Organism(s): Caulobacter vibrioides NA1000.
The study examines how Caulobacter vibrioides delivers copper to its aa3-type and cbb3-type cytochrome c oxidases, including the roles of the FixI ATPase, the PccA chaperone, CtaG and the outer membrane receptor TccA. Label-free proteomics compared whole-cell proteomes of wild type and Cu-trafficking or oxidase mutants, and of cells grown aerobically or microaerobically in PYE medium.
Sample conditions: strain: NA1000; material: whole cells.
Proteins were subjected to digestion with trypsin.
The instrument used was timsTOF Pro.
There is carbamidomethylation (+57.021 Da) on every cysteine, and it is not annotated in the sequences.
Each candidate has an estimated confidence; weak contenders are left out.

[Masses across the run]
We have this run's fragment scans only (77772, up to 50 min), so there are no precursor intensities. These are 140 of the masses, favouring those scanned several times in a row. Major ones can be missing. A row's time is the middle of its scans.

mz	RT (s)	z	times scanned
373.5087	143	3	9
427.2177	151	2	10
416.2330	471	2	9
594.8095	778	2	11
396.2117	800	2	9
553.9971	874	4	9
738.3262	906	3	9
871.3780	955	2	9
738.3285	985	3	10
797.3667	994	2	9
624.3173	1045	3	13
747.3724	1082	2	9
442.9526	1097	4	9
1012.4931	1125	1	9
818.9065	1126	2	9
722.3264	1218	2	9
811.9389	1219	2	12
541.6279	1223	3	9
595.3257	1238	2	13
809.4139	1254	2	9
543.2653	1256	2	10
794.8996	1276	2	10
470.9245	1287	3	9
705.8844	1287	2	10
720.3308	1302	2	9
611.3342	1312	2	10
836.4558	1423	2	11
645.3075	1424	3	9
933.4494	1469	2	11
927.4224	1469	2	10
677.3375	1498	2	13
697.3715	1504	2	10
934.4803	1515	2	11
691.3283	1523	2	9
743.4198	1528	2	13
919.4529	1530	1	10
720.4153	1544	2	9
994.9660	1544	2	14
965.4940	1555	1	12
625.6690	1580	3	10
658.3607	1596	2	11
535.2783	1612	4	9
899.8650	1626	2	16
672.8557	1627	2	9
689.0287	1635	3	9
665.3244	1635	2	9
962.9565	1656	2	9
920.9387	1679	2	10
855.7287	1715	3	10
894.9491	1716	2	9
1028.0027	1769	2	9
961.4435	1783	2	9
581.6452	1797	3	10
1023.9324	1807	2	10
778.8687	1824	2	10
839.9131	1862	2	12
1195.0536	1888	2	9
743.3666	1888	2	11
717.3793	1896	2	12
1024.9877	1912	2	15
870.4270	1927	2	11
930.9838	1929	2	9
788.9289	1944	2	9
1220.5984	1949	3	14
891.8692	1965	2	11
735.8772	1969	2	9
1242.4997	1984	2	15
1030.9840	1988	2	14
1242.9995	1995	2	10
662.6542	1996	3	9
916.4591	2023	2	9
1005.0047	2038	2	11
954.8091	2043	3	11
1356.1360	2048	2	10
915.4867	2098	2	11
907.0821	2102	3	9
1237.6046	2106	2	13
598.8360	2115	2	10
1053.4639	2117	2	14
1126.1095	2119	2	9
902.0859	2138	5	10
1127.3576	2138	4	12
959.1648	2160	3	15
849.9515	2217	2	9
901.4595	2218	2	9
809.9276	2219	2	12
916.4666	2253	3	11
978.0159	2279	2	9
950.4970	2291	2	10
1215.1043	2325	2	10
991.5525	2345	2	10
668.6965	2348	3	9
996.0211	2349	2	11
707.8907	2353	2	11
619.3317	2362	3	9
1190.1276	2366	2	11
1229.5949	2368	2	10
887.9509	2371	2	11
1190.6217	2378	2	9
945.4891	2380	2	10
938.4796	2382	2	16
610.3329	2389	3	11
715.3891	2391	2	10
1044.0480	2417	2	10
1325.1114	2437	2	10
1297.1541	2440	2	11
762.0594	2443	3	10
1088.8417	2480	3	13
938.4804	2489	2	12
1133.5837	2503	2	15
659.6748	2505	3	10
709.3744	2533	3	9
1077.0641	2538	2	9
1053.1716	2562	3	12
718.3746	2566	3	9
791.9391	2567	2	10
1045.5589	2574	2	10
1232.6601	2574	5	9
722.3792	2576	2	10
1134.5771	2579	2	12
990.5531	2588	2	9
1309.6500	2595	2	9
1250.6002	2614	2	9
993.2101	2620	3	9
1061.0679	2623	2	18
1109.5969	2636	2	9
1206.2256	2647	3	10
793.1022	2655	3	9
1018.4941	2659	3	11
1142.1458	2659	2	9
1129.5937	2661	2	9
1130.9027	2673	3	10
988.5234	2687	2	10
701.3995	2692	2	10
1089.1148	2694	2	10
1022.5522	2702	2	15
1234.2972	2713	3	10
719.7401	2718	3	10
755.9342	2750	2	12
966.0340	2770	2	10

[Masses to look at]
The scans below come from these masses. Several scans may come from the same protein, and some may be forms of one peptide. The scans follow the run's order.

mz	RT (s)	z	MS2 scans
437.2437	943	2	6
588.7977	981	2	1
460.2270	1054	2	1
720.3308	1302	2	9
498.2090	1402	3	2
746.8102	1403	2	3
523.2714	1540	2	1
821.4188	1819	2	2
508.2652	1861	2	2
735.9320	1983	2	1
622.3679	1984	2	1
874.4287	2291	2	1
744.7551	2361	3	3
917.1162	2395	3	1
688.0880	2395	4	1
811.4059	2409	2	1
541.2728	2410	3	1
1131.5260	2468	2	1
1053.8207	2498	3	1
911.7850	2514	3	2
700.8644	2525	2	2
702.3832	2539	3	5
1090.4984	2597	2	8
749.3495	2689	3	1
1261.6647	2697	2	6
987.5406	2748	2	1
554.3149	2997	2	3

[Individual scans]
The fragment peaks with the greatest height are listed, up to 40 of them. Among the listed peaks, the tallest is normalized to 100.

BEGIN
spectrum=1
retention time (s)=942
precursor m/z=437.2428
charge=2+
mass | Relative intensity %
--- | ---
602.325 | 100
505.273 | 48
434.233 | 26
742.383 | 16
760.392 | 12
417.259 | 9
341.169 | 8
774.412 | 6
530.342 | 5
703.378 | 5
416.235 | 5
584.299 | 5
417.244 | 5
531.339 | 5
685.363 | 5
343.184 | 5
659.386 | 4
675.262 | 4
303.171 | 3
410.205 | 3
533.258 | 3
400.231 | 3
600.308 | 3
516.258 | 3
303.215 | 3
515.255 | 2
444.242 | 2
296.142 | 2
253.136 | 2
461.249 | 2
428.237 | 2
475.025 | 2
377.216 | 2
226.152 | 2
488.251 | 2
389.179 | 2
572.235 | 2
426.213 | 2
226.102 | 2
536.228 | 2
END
Fragment annotation:
| m/z | ion |
|---|---|
| 377.216 | y3 +TTR |
| 434.233 | y4 +G |
| 505.273 | y5 +A |
| 253.136 | y5 2+ |
| 602.325 | y6 +P |
| 703.378 | y7 +T |
| 760.392 | y8 +G |
| 488.251 | y5-NH3 |
| 685.363 | y7-H2O |
| 343.184 | y7-H2O 2+ |
| 742.383 | y8-H2O |
| 428.237 | p-H2O 2+ |
Peptide call: LGTPAGTTR
P(correct): 99%
Protein: Serine hydroxymethyltransferase (glyA, Q9A8J6)
Probably mixed in: NKYEDEINKR [z=3] - y2 303.215, y3 417.259, y4 530.342, y5 659.386, y6 774.412

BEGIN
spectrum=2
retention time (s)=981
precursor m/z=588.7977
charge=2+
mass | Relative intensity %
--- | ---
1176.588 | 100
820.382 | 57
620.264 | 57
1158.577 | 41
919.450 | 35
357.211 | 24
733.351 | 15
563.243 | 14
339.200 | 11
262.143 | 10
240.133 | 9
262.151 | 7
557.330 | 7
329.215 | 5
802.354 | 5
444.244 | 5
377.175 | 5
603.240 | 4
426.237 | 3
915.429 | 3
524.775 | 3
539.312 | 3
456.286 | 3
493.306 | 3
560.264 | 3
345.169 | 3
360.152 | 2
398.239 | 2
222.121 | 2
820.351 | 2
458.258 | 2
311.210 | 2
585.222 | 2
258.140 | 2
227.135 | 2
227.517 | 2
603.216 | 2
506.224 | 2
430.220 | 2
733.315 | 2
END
Fragment annotation:
| m/z | ion |
|---|---|
| 262.151 | y2 +SR |
| 377.175 | y3 +D |
| 506.224 | y4 +E |
| 563.243 | y5 +G |
| 620.264 | y6 +G |
| 733.351 | y7 +L |
| 820.382 | y8 +S |
| 919.450 | y9 +V |
| 258.140 | b2 +EK |
| 357.211 | b3 +V |
| 444.244 | b4 +S |
| 557.330 | b5 +L |
| 915.429 | b9 |
| 360.152 | y3-NH3 |
| 603.240 | y6-NH3 |
| 802.354 | y8-H2O |
| 240.133 | b2-H2O |
| 339.200 | b3-H2O |
| 426.237 | b4-H2O |
| 539.312 | b5-H2O |
| 329.215 | a3 |
| 1176.588 | p |
Peptide call: EKVSLGGEDSR
P(correct): 99%
Protein: DNA gyrase subunit B (gyrB, B8GXQ0)

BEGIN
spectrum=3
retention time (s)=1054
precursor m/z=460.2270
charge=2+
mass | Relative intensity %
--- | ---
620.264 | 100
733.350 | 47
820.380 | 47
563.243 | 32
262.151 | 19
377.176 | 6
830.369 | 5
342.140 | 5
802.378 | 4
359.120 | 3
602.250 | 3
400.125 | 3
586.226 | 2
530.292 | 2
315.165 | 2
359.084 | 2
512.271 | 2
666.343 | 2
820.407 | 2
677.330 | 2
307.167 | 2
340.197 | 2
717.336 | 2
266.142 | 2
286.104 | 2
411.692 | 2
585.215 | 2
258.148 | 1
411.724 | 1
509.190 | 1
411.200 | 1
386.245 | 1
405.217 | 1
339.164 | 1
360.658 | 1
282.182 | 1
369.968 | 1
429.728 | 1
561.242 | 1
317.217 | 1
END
Compared with scan 2, the neutral mass is about 257.14 Da lighter. The peaks in common include scan 2's y2, y3, y5, y6, y7 and y8.
Fragment annotation:
| m/z | ion |
|---|---|
| 262.151 | y2 +SR |
| 377.176 | y3 +D |
| 563.243 | y5 +GE |
| 620.264 | y6 +G |
| 733.350 | y7 +L |
| 820.380 | y8 +S |
| 602.250 | y6-H2O |
| 282.182 | b3-H2O |
| 315.165 | int. SLGG |
| 359.120 | int. GGED |
Peptide call: VSLGGEDSR
P(correct): 99%
Protein: DNA gyrase subunit B (gyrB, B8GXQ0)

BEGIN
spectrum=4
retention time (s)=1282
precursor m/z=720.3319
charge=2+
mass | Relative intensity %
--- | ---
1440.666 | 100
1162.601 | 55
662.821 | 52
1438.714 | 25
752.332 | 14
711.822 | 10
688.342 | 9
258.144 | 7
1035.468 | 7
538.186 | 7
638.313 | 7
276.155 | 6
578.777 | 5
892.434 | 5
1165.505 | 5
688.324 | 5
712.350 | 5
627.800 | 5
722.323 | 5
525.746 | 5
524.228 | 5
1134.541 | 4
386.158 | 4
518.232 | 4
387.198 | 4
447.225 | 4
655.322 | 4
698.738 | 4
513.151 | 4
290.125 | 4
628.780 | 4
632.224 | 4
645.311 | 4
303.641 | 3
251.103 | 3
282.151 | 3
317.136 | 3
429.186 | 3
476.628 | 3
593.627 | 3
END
Fragment annotation:
| m/z | ion |
|---|---|
| 276.155 | y2 +EK |
| 688.324 | y5 +PWE |
| 662.821 | y10 2+ |
| 524.228 | b4 |
| 752.332 | b6 +VE |
| 1035.468 | b8 +PW |
| 518.232 | b8 2+ |
| 258.144 | y2-H2O |
| 711.822 | p-NH3 2+ |
Peptide call: DHRDVEPWEEK
P(correct): 99%
Protein: DNA gyrase subunit B (gyrB, B8GXQ0)

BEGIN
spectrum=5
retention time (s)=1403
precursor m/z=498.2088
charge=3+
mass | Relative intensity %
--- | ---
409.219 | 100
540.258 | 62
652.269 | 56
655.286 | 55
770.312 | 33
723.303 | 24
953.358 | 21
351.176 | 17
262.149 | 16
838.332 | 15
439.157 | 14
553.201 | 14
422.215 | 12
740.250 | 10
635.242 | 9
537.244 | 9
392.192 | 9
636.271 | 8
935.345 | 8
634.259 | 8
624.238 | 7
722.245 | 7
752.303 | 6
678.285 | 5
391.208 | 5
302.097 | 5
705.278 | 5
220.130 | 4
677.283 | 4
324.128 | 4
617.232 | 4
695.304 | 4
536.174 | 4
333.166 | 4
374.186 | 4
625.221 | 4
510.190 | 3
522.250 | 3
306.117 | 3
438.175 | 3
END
Fragment annotation:
| m/z | ion |
|---|---|
| 262.149 | y2 +SR |
| 409.219 | y3 +F |
| 540.258 | y4 +M |
| 655.286 | y5 +D |
| 770.312 | y6 +D |
| 351.176 | b3 +VNH |
| 422.215 | b4 +A |
| 537.244 | b5 +D |
| 652.269 | b6 +D |
| 723.303 | b7 +A |
| 838.332 | b8 +D |
| 953.358 | b9 +D |
| 391.208 | y3-H2O |
| 392.192 | y3-NH3 |
| 522.250 | y4-H2O |
| 752.303 | y6-H2O |
| 333.166 | b3-H2O |
| 634.259 | b6-H2O |
| 635.242 | b6-NH3 |
| 935.345 | b9-H2O |
| 695.304 | a7 |
| 302.097 | int. ADD |
| 324.128 | int. HAD |
| 438.175 | int. NHAD |
| 439.157 | int. HADD |
Peptide call: VNHADDADDMFSR
P(correct): 99%
Protein: DNA gyrase subunit B (gyrB, B8GXQ0)

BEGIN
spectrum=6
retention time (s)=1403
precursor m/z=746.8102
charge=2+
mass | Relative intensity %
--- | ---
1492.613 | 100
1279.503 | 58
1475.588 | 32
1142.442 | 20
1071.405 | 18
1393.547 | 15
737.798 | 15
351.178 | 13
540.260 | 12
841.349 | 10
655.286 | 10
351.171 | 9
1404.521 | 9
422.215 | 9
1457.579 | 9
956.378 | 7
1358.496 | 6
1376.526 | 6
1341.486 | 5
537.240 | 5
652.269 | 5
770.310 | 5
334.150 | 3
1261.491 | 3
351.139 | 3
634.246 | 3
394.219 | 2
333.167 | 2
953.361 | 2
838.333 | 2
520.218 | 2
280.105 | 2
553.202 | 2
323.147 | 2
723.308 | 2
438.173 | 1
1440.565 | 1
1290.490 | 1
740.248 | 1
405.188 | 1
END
The same neutral mass as scan 5, at another charge and at about the same time. Shared peaks include that scan's b5, b6, b7, b8, b9, y4, y5 and y6.
Fragment annotation:
| m/z | ion |
|---|---|
| 540.260 | y4 |
| 655.286 | y5 +D |
| 770.310 | y6 +D |
| 841.349 | y7 +A |
| 956.378 | y8 +D |
| 1071.405 | y9 +D |
| 1142.442 | y10 +A |
| 1279.503 | y11 +H |
| 1393.547 | y12 +N |
| 351.178 | b3 +VNH |
| 422.215 | b4 +A |
| 537.240 | b5 +D |
| 652.269 | b6 +D |
| 723.308 | b7 +A |
| 838.333 | b8 +D |
| 953.361 | b9 +D |
| 1261.491 | y11-H2O |
| 1376.526 | y12-NH3 |
| 333.167 | b3-H2O |
| 334.150 | b3-NH3 |
| 405.188 | b4-NH3 |
| 520.218 | b5-NH3 |
| 394.219 | a4 |
| 737.798 | p-H2O 2+ |
| 1492.613 | p |
| 323.147 | int. NHA |
| 438.173 | int. NHAD |
Peptide call: VNHADDADDMFSR
P(correct): 99%
Protein: DNA gyrase subunit B (gyrB, B8GXQ0)

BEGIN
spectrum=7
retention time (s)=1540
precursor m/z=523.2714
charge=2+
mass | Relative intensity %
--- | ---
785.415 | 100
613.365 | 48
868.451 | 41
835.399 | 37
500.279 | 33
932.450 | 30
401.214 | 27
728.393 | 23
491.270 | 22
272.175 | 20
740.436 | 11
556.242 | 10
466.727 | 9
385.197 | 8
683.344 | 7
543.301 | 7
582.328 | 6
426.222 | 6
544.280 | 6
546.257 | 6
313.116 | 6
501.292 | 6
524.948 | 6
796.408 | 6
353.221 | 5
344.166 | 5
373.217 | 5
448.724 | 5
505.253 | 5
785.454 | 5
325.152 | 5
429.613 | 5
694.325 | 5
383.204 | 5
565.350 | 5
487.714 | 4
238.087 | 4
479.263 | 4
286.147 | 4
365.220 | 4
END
Fragment annotation:
| m/z | ion |
|---|---|
| 272.175 | y2 +PR |
| 401.214 | y3 +E |
| 500.279 | y4 +V |
| 613.365 | y5 +L |
| 728.393 | y6 +D |
| 785.415 | y7 +G |
| 932.450 | y8 +M[Oxidation] |
| 466.727 | y8 2+ |
| 546.257 | b5 |
| 383.204 | y3-H2O |
| 868.451 | y8-CH4SO |
| 491.270 | p-CH4SO 2+ |
Peptide call: LM[Oxidation]GDLVEPR
P(correct): 99%
Protein: DNA gyrase subunit B (gyrB, B8GXQ0)

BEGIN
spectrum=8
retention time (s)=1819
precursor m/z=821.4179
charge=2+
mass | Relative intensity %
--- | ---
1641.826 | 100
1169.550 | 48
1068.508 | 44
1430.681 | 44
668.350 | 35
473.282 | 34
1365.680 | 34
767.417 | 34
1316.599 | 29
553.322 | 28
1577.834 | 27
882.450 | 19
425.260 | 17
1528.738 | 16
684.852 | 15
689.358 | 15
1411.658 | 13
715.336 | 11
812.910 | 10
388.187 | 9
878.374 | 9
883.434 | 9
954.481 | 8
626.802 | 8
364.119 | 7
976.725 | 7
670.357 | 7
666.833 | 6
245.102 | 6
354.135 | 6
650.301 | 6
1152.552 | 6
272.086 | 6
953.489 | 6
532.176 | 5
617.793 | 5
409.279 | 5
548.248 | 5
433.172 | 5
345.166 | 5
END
Fragment annotation:
| m/z | ion |
|---|---|
| 425.260 | y3 +HIR |
| 553.322 | y5 +GA |
| 668.350 | y6 +D |
| 767.417 | y7 +V |
| 882.450 | y8 +D |
| 953.489 | y9 +A |
| 1068.508 | y10 +D |
| 1169.550 | y11 +T |
| 1316.599 | y12 +M[Oxidation] |
| 715.336 | y13 2+ +L |
| 1528.738 | y14 +V |
| 473.282 | b4 |
| 689.358 | b6 +TD |
| 1365.680 | y13-CH4SO |
| 1411.658 | y13-H2O |
| 409.279 | b4-CH4SO |
| 812.910 | p-NH3 2+ |
| 1641.826 | p |
| 364.119 | int. M[Oxidation]TD |
Peptide call: IVLM[Oxidation]TDADVDGAHIR
P(correct): 99%
Protein: DNA gyrase subunit B (gyrB, B8GXQ0)

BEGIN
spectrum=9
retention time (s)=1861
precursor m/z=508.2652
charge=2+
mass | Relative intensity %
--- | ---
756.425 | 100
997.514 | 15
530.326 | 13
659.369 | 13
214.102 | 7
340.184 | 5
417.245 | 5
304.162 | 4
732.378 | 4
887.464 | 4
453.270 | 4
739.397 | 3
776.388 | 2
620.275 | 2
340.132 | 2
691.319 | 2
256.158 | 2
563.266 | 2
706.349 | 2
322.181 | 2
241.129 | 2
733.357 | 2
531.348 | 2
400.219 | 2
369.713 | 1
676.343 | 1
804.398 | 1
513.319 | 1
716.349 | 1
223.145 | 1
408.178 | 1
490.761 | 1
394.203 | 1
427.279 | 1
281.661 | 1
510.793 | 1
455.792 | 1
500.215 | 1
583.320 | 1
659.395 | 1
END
Fragment annotation:
| m/z | ion |
|---|---|
| 304.162 | y2 +ER |
| 417.245 | y3 +I |
| 530.326 | y4 +L |
| 659.369 | y5 +E |
| 756.425 | y6 +P |
| 887.464 | y7 +M |
| 400.219 | y3-NH3 |
| 739.397 | y6-NH3 |
| 369.713 | y6-H2O 2+ |
| 340.132 | b3-NH3 |
| 340.184 | int. PEL |
| 453.270 | int. PELI |
Peptide call: QMPELIER
P(correct): 99%
Protein: DNA gyrase subunit B (gyrB, B8GXQ0)

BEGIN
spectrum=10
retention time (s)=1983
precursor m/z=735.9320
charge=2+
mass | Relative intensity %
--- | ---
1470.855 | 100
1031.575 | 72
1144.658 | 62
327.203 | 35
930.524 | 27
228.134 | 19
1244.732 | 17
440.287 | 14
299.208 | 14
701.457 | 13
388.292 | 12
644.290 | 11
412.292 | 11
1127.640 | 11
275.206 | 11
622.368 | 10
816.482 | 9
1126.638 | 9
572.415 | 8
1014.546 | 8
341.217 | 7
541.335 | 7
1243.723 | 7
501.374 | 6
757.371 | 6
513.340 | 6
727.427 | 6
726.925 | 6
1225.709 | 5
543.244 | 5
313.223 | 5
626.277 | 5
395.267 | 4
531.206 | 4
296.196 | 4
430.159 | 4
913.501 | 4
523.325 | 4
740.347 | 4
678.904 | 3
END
Fragment annotation:
| m/z | ion |
|---|---|
| 275.206 | y2 +KK |
| 388.292 | y3 +I |
| 501.374 | y4 +I |
| 572.415 | y5 +A |
| 701.457 | y6 +E |
| 816.482 | y7 +D |
| 930.524 | y8 +N |
| 1031.575 | y9 +T |
| 1144.658 | y10 +L |
| 1243.723 | y11 +V |
| 622.368 | y11 2+ |
| 678.904 | y12 2+ +L |
| 228.134 | b3 +GGL |
| 327.203 | b4 +V |
| 440.287 | b5 +L |
| 541.335 | b6 +T |
| 913.501 | y8-NH3 |
| 1014.546 | y9-NH3 |
| 1126.638 | y10-H2O |
| 1127.640 | y10-NH3 |
| 1225.709 | y11-H2O |
| 523.325 | b6-H2O |
| 299.208 | a4 |
| 412.292 | a5 |
| 513.340 | a6 |
| 726.925 | p-H2O 2+ |
| 1470.855 | p |
| 430.159 | int. NDEA |
| 727.427 | p-H2O 2+ isotope |
Peptide call: GGLVLTNDEAIIKK
P(correct): 99%
Protein: Serine hydroxymethyltransferase (glyA, Q9A8J6)

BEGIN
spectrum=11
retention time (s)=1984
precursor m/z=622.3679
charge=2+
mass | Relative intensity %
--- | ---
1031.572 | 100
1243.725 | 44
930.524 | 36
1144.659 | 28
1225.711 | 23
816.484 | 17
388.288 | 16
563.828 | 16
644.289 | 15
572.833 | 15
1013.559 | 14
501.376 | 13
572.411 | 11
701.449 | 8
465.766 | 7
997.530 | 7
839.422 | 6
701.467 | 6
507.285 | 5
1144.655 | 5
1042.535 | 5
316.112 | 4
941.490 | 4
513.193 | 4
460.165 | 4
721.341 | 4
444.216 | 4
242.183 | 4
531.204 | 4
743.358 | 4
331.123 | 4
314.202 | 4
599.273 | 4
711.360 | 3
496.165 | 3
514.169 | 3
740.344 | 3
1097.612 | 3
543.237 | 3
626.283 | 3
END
Against scan 10, the neutral mass is about 227.13 Da lighter. Shared peaks include that scan's y3, y4, y5, y6, y7, y8, y9 and y10. Shifted by that mass: that scan's b6 to 314.202 (b3 here).
Fragment annotation:
| m/z | ion |
|---|---|
| 388.288 | y3 +IKK |
| 501.376 | y4 +I |
| 572.411 | y5 +A |
| 701.449 | y6 +E |
| 816.484 | y7 +D |
| 930.524 | y8 +N |
| 465.766 | y8 2+ |
| 1031.572 | y9 +T |
| 1144.659 | y10 +L |
| 572.833 | y10 2+ |
| 314.202 | b3 +VLT |
| 743.358 | b7 |
| 1097.612 | b10 +IIK |
| 1013.559 | y9-H2O |
| 507.285 | y9-H2O 2+ |
| 563.828 | y10-H2O 2+ |
| 839.422 | b8-NH3 |
| 1243.725 | p |
| 316.112 | int. DEA |
| 331.123 | int. TND |
| 460.165 | int. TNDE |
Peptide call: VLTNDEAIIKK
P(correct): 99%
Protein: Serine hydroxymethyltransferase (glyA, Q9A8J6)

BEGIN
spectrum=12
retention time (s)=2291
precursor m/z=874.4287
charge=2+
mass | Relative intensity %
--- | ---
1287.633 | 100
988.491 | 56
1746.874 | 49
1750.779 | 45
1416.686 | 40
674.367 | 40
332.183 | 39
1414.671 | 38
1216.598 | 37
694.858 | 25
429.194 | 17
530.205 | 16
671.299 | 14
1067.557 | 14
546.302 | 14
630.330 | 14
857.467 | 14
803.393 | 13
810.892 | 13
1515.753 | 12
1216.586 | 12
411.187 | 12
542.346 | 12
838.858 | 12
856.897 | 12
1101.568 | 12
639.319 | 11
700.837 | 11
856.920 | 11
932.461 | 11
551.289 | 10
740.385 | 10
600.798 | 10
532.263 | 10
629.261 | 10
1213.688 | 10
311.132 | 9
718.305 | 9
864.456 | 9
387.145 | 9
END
Fragment annotation:
| m/z | ion |
|---|---|
| 332.183 | y3 +VDV |
| 532.263 | y5 +AE |
| 546.302 | b4 |
| 674.367 | b5 +Q |
| 803.393 | b6 +E |
| 988.491 | b8 +NA |
| 1101.568 | b9 +L |
| 551.289 | b9 2+ |
| 1216.598 | b10 +D |
| 1287.633 | b11 +A |
| 1416.686 | b12 +E |
| 1515.753 | b13 +V |
Peptide call: REFIQENALDAEVDV
P(correct): 99%
Protein: DNA gyrase subunit B (gyrB, B8GXQ0)

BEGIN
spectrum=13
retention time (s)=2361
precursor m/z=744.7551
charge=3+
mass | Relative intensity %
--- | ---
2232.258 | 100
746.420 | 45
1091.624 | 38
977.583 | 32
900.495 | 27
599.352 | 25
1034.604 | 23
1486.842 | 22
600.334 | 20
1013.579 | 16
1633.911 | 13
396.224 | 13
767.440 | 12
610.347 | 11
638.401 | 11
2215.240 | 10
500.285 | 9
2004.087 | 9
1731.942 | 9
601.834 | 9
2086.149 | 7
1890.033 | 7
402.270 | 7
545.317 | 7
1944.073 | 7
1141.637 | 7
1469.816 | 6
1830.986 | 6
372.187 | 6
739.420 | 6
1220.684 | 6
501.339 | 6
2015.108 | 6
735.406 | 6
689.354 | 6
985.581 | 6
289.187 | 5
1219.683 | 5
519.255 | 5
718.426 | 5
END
Fragment annotation:
| m/z | ion |
|---|---|
| 289.187 | y3 +AAK |
| 402.270 | y4 +I |
| 501.339 | y5 +V |
| 638.401 | y6 +H |
| 767.440 | y7 +E |
| 977.583 | y9 +PL |
| 1034.604 | y10 +G |
| 1091.624 | y11 +G |
| 1219.683 | y12 +Q |
| 610.347 | y12 2+ |
| 1486.842 | y15 +PGL |
| 1633.911 | y16 +F |
| 500.285 | b5 |
| 599.352 | b6 +V |
| 746.420 | b7 +F |
| 900.495 | b9 +PG |
| 1013.579 | b10 +L |
| 1141.637 | b11 +Q |
| 1830.986 | b18 |
| 1944.073 | b19 +I |
| 2015.108 | b20 +A |
| 2086.149 | b21 +A |
| 601.834 | y12-NH3 2+ |
| 1469.816 | y15-NH3 |
| 735.406 | y15-NH3 2+ |
| 718.426 | a7 |
| 985.581 | a10 |
| 2232.258 | p |
| 372.187 | int. VNSA |
| 396.224 | int. PGLQ |
| 1220.684 | y12 isotope |
Peptide call: KVNSAVFPGLQGGPLEHVIAAK
P(correct): 99%
Protein: Serine hydroxymethyltransferase (glyA, Q9A8J6)

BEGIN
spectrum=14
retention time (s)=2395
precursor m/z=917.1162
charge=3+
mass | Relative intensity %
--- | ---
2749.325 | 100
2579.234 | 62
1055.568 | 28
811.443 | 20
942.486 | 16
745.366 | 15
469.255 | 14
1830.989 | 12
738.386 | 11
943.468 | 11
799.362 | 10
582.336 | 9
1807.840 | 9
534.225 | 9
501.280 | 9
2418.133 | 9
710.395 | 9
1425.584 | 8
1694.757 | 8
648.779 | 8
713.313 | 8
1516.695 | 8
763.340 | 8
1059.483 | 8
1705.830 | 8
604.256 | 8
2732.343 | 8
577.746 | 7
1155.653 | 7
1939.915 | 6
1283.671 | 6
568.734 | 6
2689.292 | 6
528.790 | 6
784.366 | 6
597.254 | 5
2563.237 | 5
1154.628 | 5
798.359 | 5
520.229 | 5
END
Fragment annotation:
| m/z | ion |
|---|---|
| 469.255 | y5 |
| 582.336 | y6 +L |
| 710.395 | y7 +Q |
| 811.443 | y8 +T |
| 942.486 | y9 +M |
| 1055.568 | y10 +I |
| 1154.628 | y11 +V |
| 1283.671 | y12 +E |
| 2579.234 | y25 |
| 798.359 | b16 2+ |
| 1694.757 | b17 +V |
| 1807.840 | b18 +I |
| 2418.133 | b23 |
| 2749.325 | p |
Peptide call: GIPVDM[Oxidation]HEGEGVSAAEVIMTQLHAGGK
P(correct): 90%
Protein: DNA gyrase subunit B (gyrB, B8GXQ0)

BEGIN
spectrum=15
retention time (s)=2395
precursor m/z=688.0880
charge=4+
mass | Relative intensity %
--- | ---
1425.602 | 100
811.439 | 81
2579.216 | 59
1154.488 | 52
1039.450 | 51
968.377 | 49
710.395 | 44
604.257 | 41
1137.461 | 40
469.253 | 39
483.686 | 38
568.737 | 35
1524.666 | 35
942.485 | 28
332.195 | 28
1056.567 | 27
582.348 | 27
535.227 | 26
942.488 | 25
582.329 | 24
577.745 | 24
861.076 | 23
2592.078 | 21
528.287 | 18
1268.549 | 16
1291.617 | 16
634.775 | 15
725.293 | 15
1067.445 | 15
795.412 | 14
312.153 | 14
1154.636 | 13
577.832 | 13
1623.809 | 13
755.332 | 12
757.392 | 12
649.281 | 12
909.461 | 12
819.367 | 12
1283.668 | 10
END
Same neutral mass as scan 14, at another charge and at about the same time. Shared peaks include that scan's y5, y6, y7, y8, y9, y11, y12 and y25.
Fragment annotation:
| m/z | ion |
|---|---|
| 332.195 | y4 |
| 469.253 | y5 +H |
| 582.329 | y6 +L |
| 710.395 | y7 +Q |
| 811.439 | y8 +T |
| 942.485 | y9 +M |
| 528.287 | y10 2+ +I |
| 1154.636 | y11 +V |
| 577.832 | y11 2+ |
| 1283.668 | y12 +E |
| 2579.216 | y25 |
| 312.153 | int. PVD |
| 725.293 | int. PVDM[Oxidation]HE |
Peptide call: GIPVDM[Oxidation]HEGEGVSAAEVIMTQLHAGGK
P(correct): 90%
Protein: DNA gyrase subunit B (gyrB, B8GXQ0)

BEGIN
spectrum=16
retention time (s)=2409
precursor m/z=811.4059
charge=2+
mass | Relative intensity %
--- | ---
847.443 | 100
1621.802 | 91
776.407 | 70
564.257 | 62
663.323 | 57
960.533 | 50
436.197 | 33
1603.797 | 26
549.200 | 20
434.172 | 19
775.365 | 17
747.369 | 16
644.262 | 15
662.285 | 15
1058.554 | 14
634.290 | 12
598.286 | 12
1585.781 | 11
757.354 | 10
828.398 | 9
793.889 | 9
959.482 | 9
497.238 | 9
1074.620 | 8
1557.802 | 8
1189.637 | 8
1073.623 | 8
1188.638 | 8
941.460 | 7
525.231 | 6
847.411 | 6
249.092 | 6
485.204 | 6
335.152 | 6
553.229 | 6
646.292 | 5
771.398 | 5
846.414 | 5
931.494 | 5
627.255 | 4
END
Fragment annotation:
| m/z | ion |
|---|---|
| 335.152 | y2 +CR |
| 436.197 | y3 +T |
| 564.257 | y4 +Q |
| 663.323 | y5 +V |
| 776.407 | y6 +L |
| 847.443 | y7 +A |
| 960.533 | y8 +L |
| 1073.623 | y9 +L |
| 1188.638 | y10 +D |
| 249.092 | b2 +M[Oxidation]T |
| 434.172 | b4 +GQ |
| 549.200 | b5 +D |
| 662.285 | b6 +L |
| 775.365 | b7 +L |
| 846.414 | b8 +A |
| 959.482 | b9 +L |
| 1058.554 | b10 +V |
| 646.292 | y5-NH3 |
| 485.204 | b5-CH4SO |
| 598.286 | b6-CH4SO |
| 644.262 | b6-H2O |
| 757.354 | b7-H2O |
| 828.398 | b8-H2O |
| 941.460 | b9-H2O |
| 634.290 | a6 |
| 747.369 | a7 |
| 931.494 | a9 |
| 1621.802 | p |
| 1074.620 | y9 isotope |
| 1189.637 | y10 isotope |
Peptide call: M[Oxidation]TGQDLLALVQTCR
P(correct): 99%
Protein: DNA gyrase subunit B (gyrB, B8GXQ0)

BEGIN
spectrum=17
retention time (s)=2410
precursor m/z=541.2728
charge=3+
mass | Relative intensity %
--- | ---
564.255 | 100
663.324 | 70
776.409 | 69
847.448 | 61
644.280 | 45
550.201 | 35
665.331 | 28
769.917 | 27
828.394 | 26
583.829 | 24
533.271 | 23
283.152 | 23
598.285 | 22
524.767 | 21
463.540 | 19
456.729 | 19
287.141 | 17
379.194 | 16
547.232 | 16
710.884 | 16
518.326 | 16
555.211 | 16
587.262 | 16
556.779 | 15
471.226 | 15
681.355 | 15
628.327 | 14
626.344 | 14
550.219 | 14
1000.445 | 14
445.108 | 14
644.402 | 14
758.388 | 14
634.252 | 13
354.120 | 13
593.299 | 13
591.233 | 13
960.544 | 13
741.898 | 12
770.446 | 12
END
Same neutral mass as scan 16, in a different charge state and at about the same time. Shared peaks include scan 16's y4, y5, y6 and y7.
Fragment annotation:
| m/z | ion |
|---|---|
| 564.255 | y4 |
| 663.324 | y5 +V |
| 776.409 | y6 +L |
| 847.448 | y7 +A |
| 547.232 | y4-NH3 |
| 598.285 | b6-CH4SO |
| 644.280 | b6-H2O |
| 828.394 | b8-H2O |
Peptide call: M[Oxidation]TGQDLLALVQTCR
P(correct): 90%
Protein: DNA gyrase subunit B (gyrB, B8GXQ0)

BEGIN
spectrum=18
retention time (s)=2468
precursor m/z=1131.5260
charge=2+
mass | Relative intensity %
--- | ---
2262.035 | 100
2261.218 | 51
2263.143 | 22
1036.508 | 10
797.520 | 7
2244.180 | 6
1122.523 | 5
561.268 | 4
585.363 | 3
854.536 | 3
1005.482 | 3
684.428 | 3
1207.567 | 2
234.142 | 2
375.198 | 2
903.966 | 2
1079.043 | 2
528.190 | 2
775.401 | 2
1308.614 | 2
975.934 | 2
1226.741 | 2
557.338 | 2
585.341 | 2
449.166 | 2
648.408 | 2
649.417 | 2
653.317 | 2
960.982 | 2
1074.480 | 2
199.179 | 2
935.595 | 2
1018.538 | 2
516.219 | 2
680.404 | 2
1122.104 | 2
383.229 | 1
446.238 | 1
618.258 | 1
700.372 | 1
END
Fragment annotation:
| m/z | ion |
|---|---|
| 375.198 | y3 +EAR |
| 446.238 | y4 +A |
| 561.268 | y5 +D |
| 775.401 | y7 +TL |
| 1005.482 | y9 +ET |
| 618.258 | b6 |
| 1122.523 | p-H2O 2+ |
| 2262.035 | p |
Peptide call: GLGEM[Oxidation]NPDQLWETTLDAEAR
P(correct): 90%
Protein: DNA gyrase subunit B (gyrB, B8GXQ0)
Probably mixed in: IIGITSIVGVTGNPGQTNYAASK [z=2] - b6 585.363, b8 797.520, b9 854.536, y10 1036.508

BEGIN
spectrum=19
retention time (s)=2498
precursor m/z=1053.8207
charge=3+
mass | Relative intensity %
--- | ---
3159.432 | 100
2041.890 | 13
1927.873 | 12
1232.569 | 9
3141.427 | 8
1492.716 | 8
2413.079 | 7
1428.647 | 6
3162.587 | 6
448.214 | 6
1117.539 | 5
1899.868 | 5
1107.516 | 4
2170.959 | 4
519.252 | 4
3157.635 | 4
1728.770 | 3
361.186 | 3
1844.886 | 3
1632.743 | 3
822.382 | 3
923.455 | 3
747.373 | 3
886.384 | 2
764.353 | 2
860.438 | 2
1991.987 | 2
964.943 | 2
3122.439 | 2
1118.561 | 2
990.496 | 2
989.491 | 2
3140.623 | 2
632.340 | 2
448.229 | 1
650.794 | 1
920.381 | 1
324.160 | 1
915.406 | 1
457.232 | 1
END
Fragment annotation:
| m/z | ion |
|---|---|
| 361.186 | y3 +GER |
| 448.214 | y4 +S |
| 519.252 | y5 +A |
| 632.340 | y6 +L |
| 747.373 | y7 +D |
| 860.438 | y8 +L |
| 989.491 | y9 +E |
| 1117.539 | y11 +GA |
| 1232.569 | y12 +D |
| 1632.743 | y16 |
| 1844.886 | y18 +LV |
| 1991.987 | y19 +F |
| 1428.647 | b12 |
| 764.353 | b13 2+ +V |
| 886.384 | b15 2+ +DE |
| 1927.873 | b17 +GV |
| 2170.959 | b20 +DGA |
| 2413.079 | b22 +EL |
| 1899.868 | a17 |
| 3159.432 | p |
| 457.232 | int. LVDE |
| 990.496 | y9 isotope |
Peptide call: YLKDDAEM[Oxidation]DAFLVDEGVDGAELDLASGER
P(correct): 99%
Protein: DNA gyrase subunit B (gyrB, B8GXQ0)

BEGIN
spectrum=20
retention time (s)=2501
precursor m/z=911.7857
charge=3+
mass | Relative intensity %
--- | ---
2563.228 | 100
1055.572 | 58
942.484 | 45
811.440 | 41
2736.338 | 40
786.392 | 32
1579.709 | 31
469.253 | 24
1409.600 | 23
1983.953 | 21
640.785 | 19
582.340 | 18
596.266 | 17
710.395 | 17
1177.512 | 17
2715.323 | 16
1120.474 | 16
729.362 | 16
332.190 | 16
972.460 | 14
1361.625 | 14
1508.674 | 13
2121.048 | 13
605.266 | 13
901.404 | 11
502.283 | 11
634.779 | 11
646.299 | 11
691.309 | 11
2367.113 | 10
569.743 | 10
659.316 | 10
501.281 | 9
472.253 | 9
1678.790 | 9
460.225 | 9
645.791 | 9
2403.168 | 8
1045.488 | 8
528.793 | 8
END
Against scan 15, this peptide measures about 15.99 Da lighter. The peaks in common include scan 15's y4, y5, y6, y7, y8 and y9. Moved by the same mass: scan 15's y25 to 2563.228.
Fragment annotation:
| m/z | ion |
|---|---|
| 332.190 | y4 |
| 469.253 | y5 +H |
| 582.340 | y6 +L |
| 710.395 | y7 +Q |
| 811.440 | y8 +T |
| 942.484 | y9 +M |
| 1055.572 | y10 +I |
| 2121.048 | y21 |
| 2367.113 | y23 +DM |
| 2563.228 | y25 +PV |
| 1579.709 | b16 |
| 1678.790 | b17 +V |
| 645.791 | b13-H2O 2+ |
| 1361.625 | b14-H2O |
Peptide call: GIPVDMHEGEGVSAAEVIMTQLHAGGK
P(correct): 90%
Protein: DNA gyrase subunit B (gyrB, B8GXQ0)

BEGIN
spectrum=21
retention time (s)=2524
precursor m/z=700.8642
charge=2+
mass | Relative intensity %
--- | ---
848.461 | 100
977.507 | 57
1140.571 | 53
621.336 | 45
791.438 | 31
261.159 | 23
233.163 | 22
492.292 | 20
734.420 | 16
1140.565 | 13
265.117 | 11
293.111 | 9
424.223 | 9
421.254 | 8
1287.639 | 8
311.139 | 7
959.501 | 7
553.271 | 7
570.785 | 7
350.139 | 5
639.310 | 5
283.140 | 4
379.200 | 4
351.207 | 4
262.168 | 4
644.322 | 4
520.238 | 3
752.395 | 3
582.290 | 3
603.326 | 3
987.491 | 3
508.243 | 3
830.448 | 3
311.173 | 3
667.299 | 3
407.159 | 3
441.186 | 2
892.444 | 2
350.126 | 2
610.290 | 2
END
Fragment annotation:
| m/z | ion |
|---|---|
| 421.254 | y3 +FVR |
| 492.292 | y4 +A |
| 621.336 | y5 +E |
| 734.420 | y6 +I |
| 791.438 | y7 +G |
| 848.461 | y8 +G |
| 977.507 | y9 +E |
| 1140.571 | y10 +Y |
| 570.785 | y10 2+ |
| 1287.639 | y11 +F |
| 644.322 | y11 2+ |
| 261.159 | b2 +LF |
| 424.223 | b3 +Y |
| 553.271 | b4 +E |
| 610.290 | b5 +G |
| 603.326 | y5-H2O |
| 830.448 | y8-H2O |
| 959.501 | y9-H2O |
| 233.163 | a2 |
| 582.290 | a5 |
| 265.117 | int. YE-CO |
| 293.111 | int. YE |
| 311.139 | int. FY |
| 407.159 | int. YEGG |
Peptide call: LFYEGGIEAFVR
P(correct): 99%
Protein: DNA gyrase subunit B (gyrB, B8GXQ0)

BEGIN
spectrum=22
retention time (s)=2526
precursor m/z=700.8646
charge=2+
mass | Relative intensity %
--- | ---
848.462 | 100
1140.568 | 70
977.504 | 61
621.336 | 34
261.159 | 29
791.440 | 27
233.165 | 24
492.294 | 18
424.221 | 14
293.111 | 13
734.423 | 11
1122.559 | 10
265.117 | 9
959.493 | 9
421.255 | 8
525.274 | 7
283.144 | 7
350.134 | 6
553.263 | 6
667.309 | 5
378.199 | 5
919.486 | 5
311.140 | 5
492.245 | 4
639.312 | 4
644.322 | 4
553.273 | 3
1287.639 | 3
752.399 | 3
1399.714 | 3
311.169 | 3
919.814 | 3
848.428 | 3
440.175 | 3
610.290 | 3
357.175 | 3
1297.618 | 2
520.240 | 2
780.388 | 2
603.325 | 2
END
The same precursor as scan 21 and at about the same time. Recurring here: that scan's y5, y6, y7, y8, y9, y10, y11 and y11 2+.
Fragment annotation:
| m/z | ion |
|---|---|
| 421.255 | y3 +FVR |
| 492.294 | y4 +A |
| 621.336 | y5 +E |
| 734.423 | y6 +I |
| 791.440 | y7 +G |
| 848.462 | y8 +G |
| 977.504 | y9 +E |
| 1140.568 | y10 +Y |
| 1287.639 | y11 +F |
| 644.322 | y11 2+ |
| 261.159 | b2 +LF |
| 424.221 | b3 +Y |
| 553.263 | b4 +E |
| 610.290 | b5 +G |
| 667.309 | b6 +G |
| 780.388 | b7 +I |
| 603.325 | y5-H2O |
| 959.493 | y9-H2O |
| 1122.559 | y10-H2O |
| 233.165 | a2 |
| 525.274 | a4 |
| 639.312 | a6 |
| 752.399 | a7 |
| 265.117 | int. YE-CO |
| 283.144 | int. FY-CO |
| 293.111 | int. YE |
| 311.140 | int. FY |
| 350.134 | int. YEG |
| 357.175 | int. EGGI |
Peptide call: LFYEGGIEAFVR
P(correct): 99%
Protein: DNA gyrase subunit B (gyrB, B8GXQ0)

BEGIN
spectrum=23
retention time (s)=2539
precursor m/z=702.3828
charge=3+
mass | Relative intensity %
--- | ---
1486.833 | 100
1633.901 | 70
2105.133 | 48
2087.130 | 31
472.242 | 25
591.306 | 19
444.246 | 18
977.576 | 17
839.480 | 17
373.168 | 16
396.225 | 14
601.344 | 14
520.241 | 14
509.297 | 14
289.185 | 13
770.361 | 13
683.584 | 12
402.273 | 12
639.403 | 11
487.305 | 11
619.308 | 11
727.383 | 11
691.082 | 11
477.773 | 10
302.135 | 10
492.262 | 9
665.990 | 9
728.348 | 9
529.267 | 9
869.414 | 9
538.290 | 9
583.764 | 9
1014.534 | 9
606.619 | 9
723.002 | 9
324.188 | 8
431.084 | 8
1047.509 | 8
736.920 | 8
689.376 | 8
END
Compared with scan 13, the neutral mass is about 127.12 Da lighter. Recurring here: that scan's y3, y4, y9, y15 and y16. Shifted by that mass: that scan's b5 to 373.168 (b4 here), b6 to 472.242 (b5 here), b7 to 619.308 (b6 here), b11 to 1014.534 (b10 here).
Fragment annotation:
| m/z | ion |
|---|---|
| 289.185 | y3 +AAK |
| 402.273 | y4 +I |
| 977.576 | y9 |
| 1486.833 | y15 |
| 1633.901 | y16 +F |
| 302.135 | b3 +VN[Deamidated]S |
| 373.168 | b4 +A |
| 472.242 | b5 +V |
| 619.308 | b6 +F |
| 1014.534 | b10 |
| 509.297 | y10-NH3 2+ |
| 601.344 | y12-H2O 2+ |
| 444.246 | a5 |
| 2105.133 | p |
| 396.225 | int. PGLQ |
Peptide call: VN[Deamidated]SAVFPGLQGGPLEHVIAAK
P(correct): 85%
Protein: Serine hydroxymethyltransferase (glyA, Q9A8J6)

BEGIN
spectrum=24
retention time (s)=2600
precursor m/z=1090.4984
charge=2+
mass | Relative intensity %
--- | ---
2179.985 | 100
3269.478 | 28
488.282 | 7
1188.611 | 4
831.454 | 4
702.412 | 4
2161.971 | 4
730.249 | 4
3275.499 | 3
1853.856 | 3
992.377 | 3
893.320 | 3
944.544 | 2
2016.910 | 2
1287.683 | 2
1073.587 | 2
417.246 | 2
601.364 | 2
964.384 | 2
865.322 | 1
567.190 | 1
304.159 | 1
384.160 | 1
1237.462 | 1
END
Fragment annotation:
| m/z | ion |
|---|---|
| 304.159 | y2 +ER |
| 417.246 | y3 +I |
| 488.282 | y4 +A |
| 601.364 | y5 +I |
| 702.412 | y6 +T |
| 831.454 | y7 +E |
| 944.544 | y8 +I |
| 1073.587 | y9 +E |
| 1188.611 | y10 +D |
| 1287.683 | y11 +V |
| 1853.856 | y16 |
| 2016.910 | y17 +Y |
| 384.160 | b3 +YYG |
| 730.249 | b6 +GCE |
| 893.320 | b7 +Y |
| 992.377 | b8 +V |
| 865.322 | a7 |
| 964.384 | a8 |
| 2179.985 | p |
Peptide call: YYGGCEYVDEIETIAIER
P(correct): 99%
Protein: Serine hydroxymethyltransferase (glyA, Q9A8J6)

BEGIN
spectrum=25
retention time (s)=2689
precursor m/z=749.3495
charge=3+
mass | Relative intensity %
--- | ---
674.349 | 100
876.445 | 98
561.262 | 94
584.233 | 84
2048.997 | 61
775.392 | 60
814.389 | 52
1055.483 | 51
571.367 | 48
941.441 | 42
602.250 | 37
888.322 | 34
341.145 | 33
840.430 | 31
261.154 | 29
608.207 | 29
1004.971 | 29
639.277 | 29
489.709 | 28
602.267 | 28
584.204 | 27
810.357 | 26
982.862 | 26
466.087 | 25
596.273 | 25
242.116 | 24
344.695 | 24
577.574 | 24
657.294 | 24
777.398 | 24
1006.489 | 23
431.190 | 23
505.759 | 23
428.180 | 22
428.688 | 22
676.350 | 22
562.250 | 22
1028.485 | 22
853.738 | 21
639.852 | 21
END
Fragment annotation:
| m/z | ion |
|---|---|
| 561.262 | y5 |
| 674.349 | y6 +L |
| 775.392 | y7 +T |
| 876.445 | y8 +T |
| 602.267 | b6 |
| 1055.483 | b10 |
| 814.389 | y14-NH3 2+ |
| 341.145 | int. PDQ |
Peptide call: GLGEMNPDQLWETTLDAEAR
P(correct): 90%
Protein: DNA gyrase subunit B (gyrB, B8GXQ0)

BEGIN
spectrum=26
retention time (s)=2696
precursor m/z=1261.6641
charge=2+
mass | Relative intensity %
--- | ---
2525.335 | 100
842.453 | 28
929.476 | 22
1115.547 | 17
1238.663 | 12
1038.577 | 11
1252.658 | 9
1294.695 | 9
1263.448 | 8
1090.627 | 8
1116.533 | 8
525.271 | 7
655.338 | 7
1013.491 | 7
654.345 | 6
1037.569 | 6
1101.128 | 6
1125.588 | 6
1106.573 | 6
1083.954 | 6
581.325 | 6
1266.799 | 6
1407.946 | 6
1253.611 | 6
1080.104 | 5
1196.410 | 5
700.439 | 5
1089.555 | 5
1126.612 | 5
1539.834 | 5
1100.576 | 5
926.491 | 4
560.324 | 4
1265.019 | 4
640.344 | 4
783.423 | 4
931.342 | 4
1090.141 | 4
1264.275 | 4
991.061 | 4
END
Fragment annotation:
| m/z | ion |
|---|---|
| 560.324 | y6 |
| 842.453 | y9 +PNA |
| 929.476 | y10 +S |
| 1115.547 | y12 +GE |
| 654.345 | b7 |
| 1037.569 | b11 |
| 1294.695 | b14 +SGL |
| 926.491 | y20-NH3 2+ |
| 1106.573 | b12-H2O |
| 1252.658 | p-H2O 2+ |
Peptide call: APATAIEQAALSGLLGESPNAAAAATR
P(correct): 90%
Protein: DNA gyrase subunit B (gyrB, B8GXQ0)

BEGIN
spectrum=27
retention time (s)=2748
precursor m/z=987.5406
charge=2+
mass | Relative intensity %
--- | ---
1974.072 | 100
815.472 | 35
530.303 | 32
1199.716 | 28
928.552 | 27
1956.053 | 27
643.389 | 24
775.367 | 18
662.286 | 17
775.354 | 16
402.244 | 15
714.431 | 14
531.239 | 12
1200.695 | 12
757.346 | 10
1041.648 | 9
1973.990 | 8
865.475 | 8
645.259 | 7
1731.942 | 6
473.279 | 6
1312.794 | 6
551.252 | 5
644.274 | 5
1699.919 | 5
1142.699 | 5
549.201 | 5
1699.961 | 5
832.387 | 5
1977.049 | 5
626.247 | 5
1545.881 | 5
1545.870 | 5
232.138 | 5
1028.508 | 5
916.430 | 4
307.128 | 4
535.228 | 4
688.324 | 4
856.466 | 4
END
Fragment annotation:
| m/z | ion |
|---|---|
| 232.138 | y2 +GR |
| 402.244 | y4 +GI |
| 473.279 | y5 +A |
| 530.303 | y6 +G |
| 643.389 | y7 +L |
| 714.431 | y8 +A |
| 815.472 | y9 +T |
| 928.552 | y10 +I |
| 1041.648 | y11 +L |
| 1142.699 | y12 +T |
| 1199.716 | y13 +G |
| 1312.794 | y14 +I |
| 865.475 | y18 2+ |
| 662.286 | b6 |
| 775.367 | b7 +I |
| 832.387 | b8 +G |
| 856.466 | y18-H2O 2+ |
| 644.274 | b6-H2O |
| 645.259 | b6-NH3 |
| 757.346 | b7-H2O |
| 1028.508 | b10-H2O |
| 1974.072 | p |
Peptide call: MLSSDQIGTLITALGAGIGR
P(correct): 99%
Protein: DNA gyrase subunit B (gyrB, B8GXQ0)

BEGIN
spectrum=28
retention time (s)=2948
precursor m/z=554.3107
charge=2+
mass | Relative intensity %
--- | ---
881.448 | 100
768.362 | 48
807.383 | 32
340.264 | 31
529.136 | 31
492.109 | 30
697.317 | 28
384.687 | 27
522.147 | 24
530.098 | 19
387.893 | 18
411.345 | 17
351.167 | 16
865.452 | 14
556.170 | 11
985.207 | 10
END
Fragment annotation:
| m/z | ion |
|---|---|
| 697.317 | y7 |
| 768.362 | y8 +A |
| 384.687 | y8 2+ |
| 881.448 | y9 +I |
| 340.264 | b3 +LII |
Peptide call: LIIAGGSAYSR
P(correct): 90%
Protein: Serine hydroxymethyltransferase (glyA, Q9A8J6)

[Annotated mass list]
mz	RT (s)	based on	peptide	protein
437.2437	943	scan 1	LGTPAGTTR	glyA
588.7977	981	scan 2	EKVSLGGEDSR	gyrB
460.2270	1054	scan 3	VSLGGEDSR	gyrB
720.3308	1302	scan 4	DHRDVEPWEEK	gyrB
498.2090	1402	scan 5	VNHADDADDMFSR	gyrB
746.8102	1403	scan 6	VNHADDADDMFSR	gyrB
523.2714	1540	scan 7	LM[Oxidation]GDLVEPR	gyrB
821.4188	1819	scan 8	IVLM[Oxidation]TDADVDGAHIR	gyrB
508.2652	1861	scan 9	QMPELIER	gyrB
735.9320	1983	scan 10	GGLVLTNDEAIIKK	glyA
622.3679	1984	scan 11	VLTNDEAIIKK	glyA
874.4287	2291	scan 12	REFIQENALDAEVDV	gyrB
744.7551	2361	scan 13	KVNSAVFPGLQGGPLEHVIAAK	glyA
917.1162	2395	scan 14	GIPVDM[Oxidation]HEGEGVSAAEVIMTQLHAGGK	gyrB
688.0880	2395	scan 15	GIPVDM[Oxidation]HEGEGVSAAEVIMTQLHAGGK	gyrB
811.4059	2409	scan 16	M[Oxidation]TGQDLLALVQTCR	gyrB
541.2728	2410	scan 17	M[Oxidation]TGQDLLALVQTCR	gyrB
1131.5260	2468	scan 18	GLGEM[Oxidation]NPDQLWETTLDAEAR	gyrB
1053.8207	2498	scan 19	YLKDDAEM[Oxidation]DAFLVDEGVDGAELDLASGER	gyrB
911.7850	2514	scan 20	GIPVDMHEGEGVSAAEVIMTQLHAGGK	gyrB
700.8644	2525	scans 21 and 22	LFYEGGIEAFVR	gyrB
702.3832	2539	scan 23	VN[Deamidated]SAVFPGLQGGPLEHVIAAK	glyA
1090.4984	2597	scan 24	YYGGCEYVDEIETIAIER	glyA
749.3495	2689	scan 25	GLGEMNPDQLWETTLDAEAR	gyrB
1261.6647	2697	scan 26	APATAIEQAALSGLLGESPNAAAAATR	gyrB
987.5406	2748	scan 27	MLSSDQIGTLITALGAGIGR	gyrB
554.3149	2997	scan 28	LIIAGGSAYSR	glyA

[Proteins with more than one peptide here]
- Scans 1, 10, 11, 13, 23, 24 and 28: 7 peptides of Serine hydroxymethyltransferase (glyA, Q9A8J6). These scans cover residues 71-88, 177-187, 244-278 and 370-378 of its 429 residues.
- Scans 2, 3, 4, 5, 6, 7, 8, 9, 12, 14, 15, 16, 17, 18, 19, 20, 21, 22, 25, 26 and 27: 15 peptides of DNA gyrase subunit B (gyrB, B8GXQ0). These scans cover residues 82-108, 222-244, 323-333, 478-497, 510-524, 534-541, 562-604, 617-643, 743-762 and 769-805 of its 805 residues.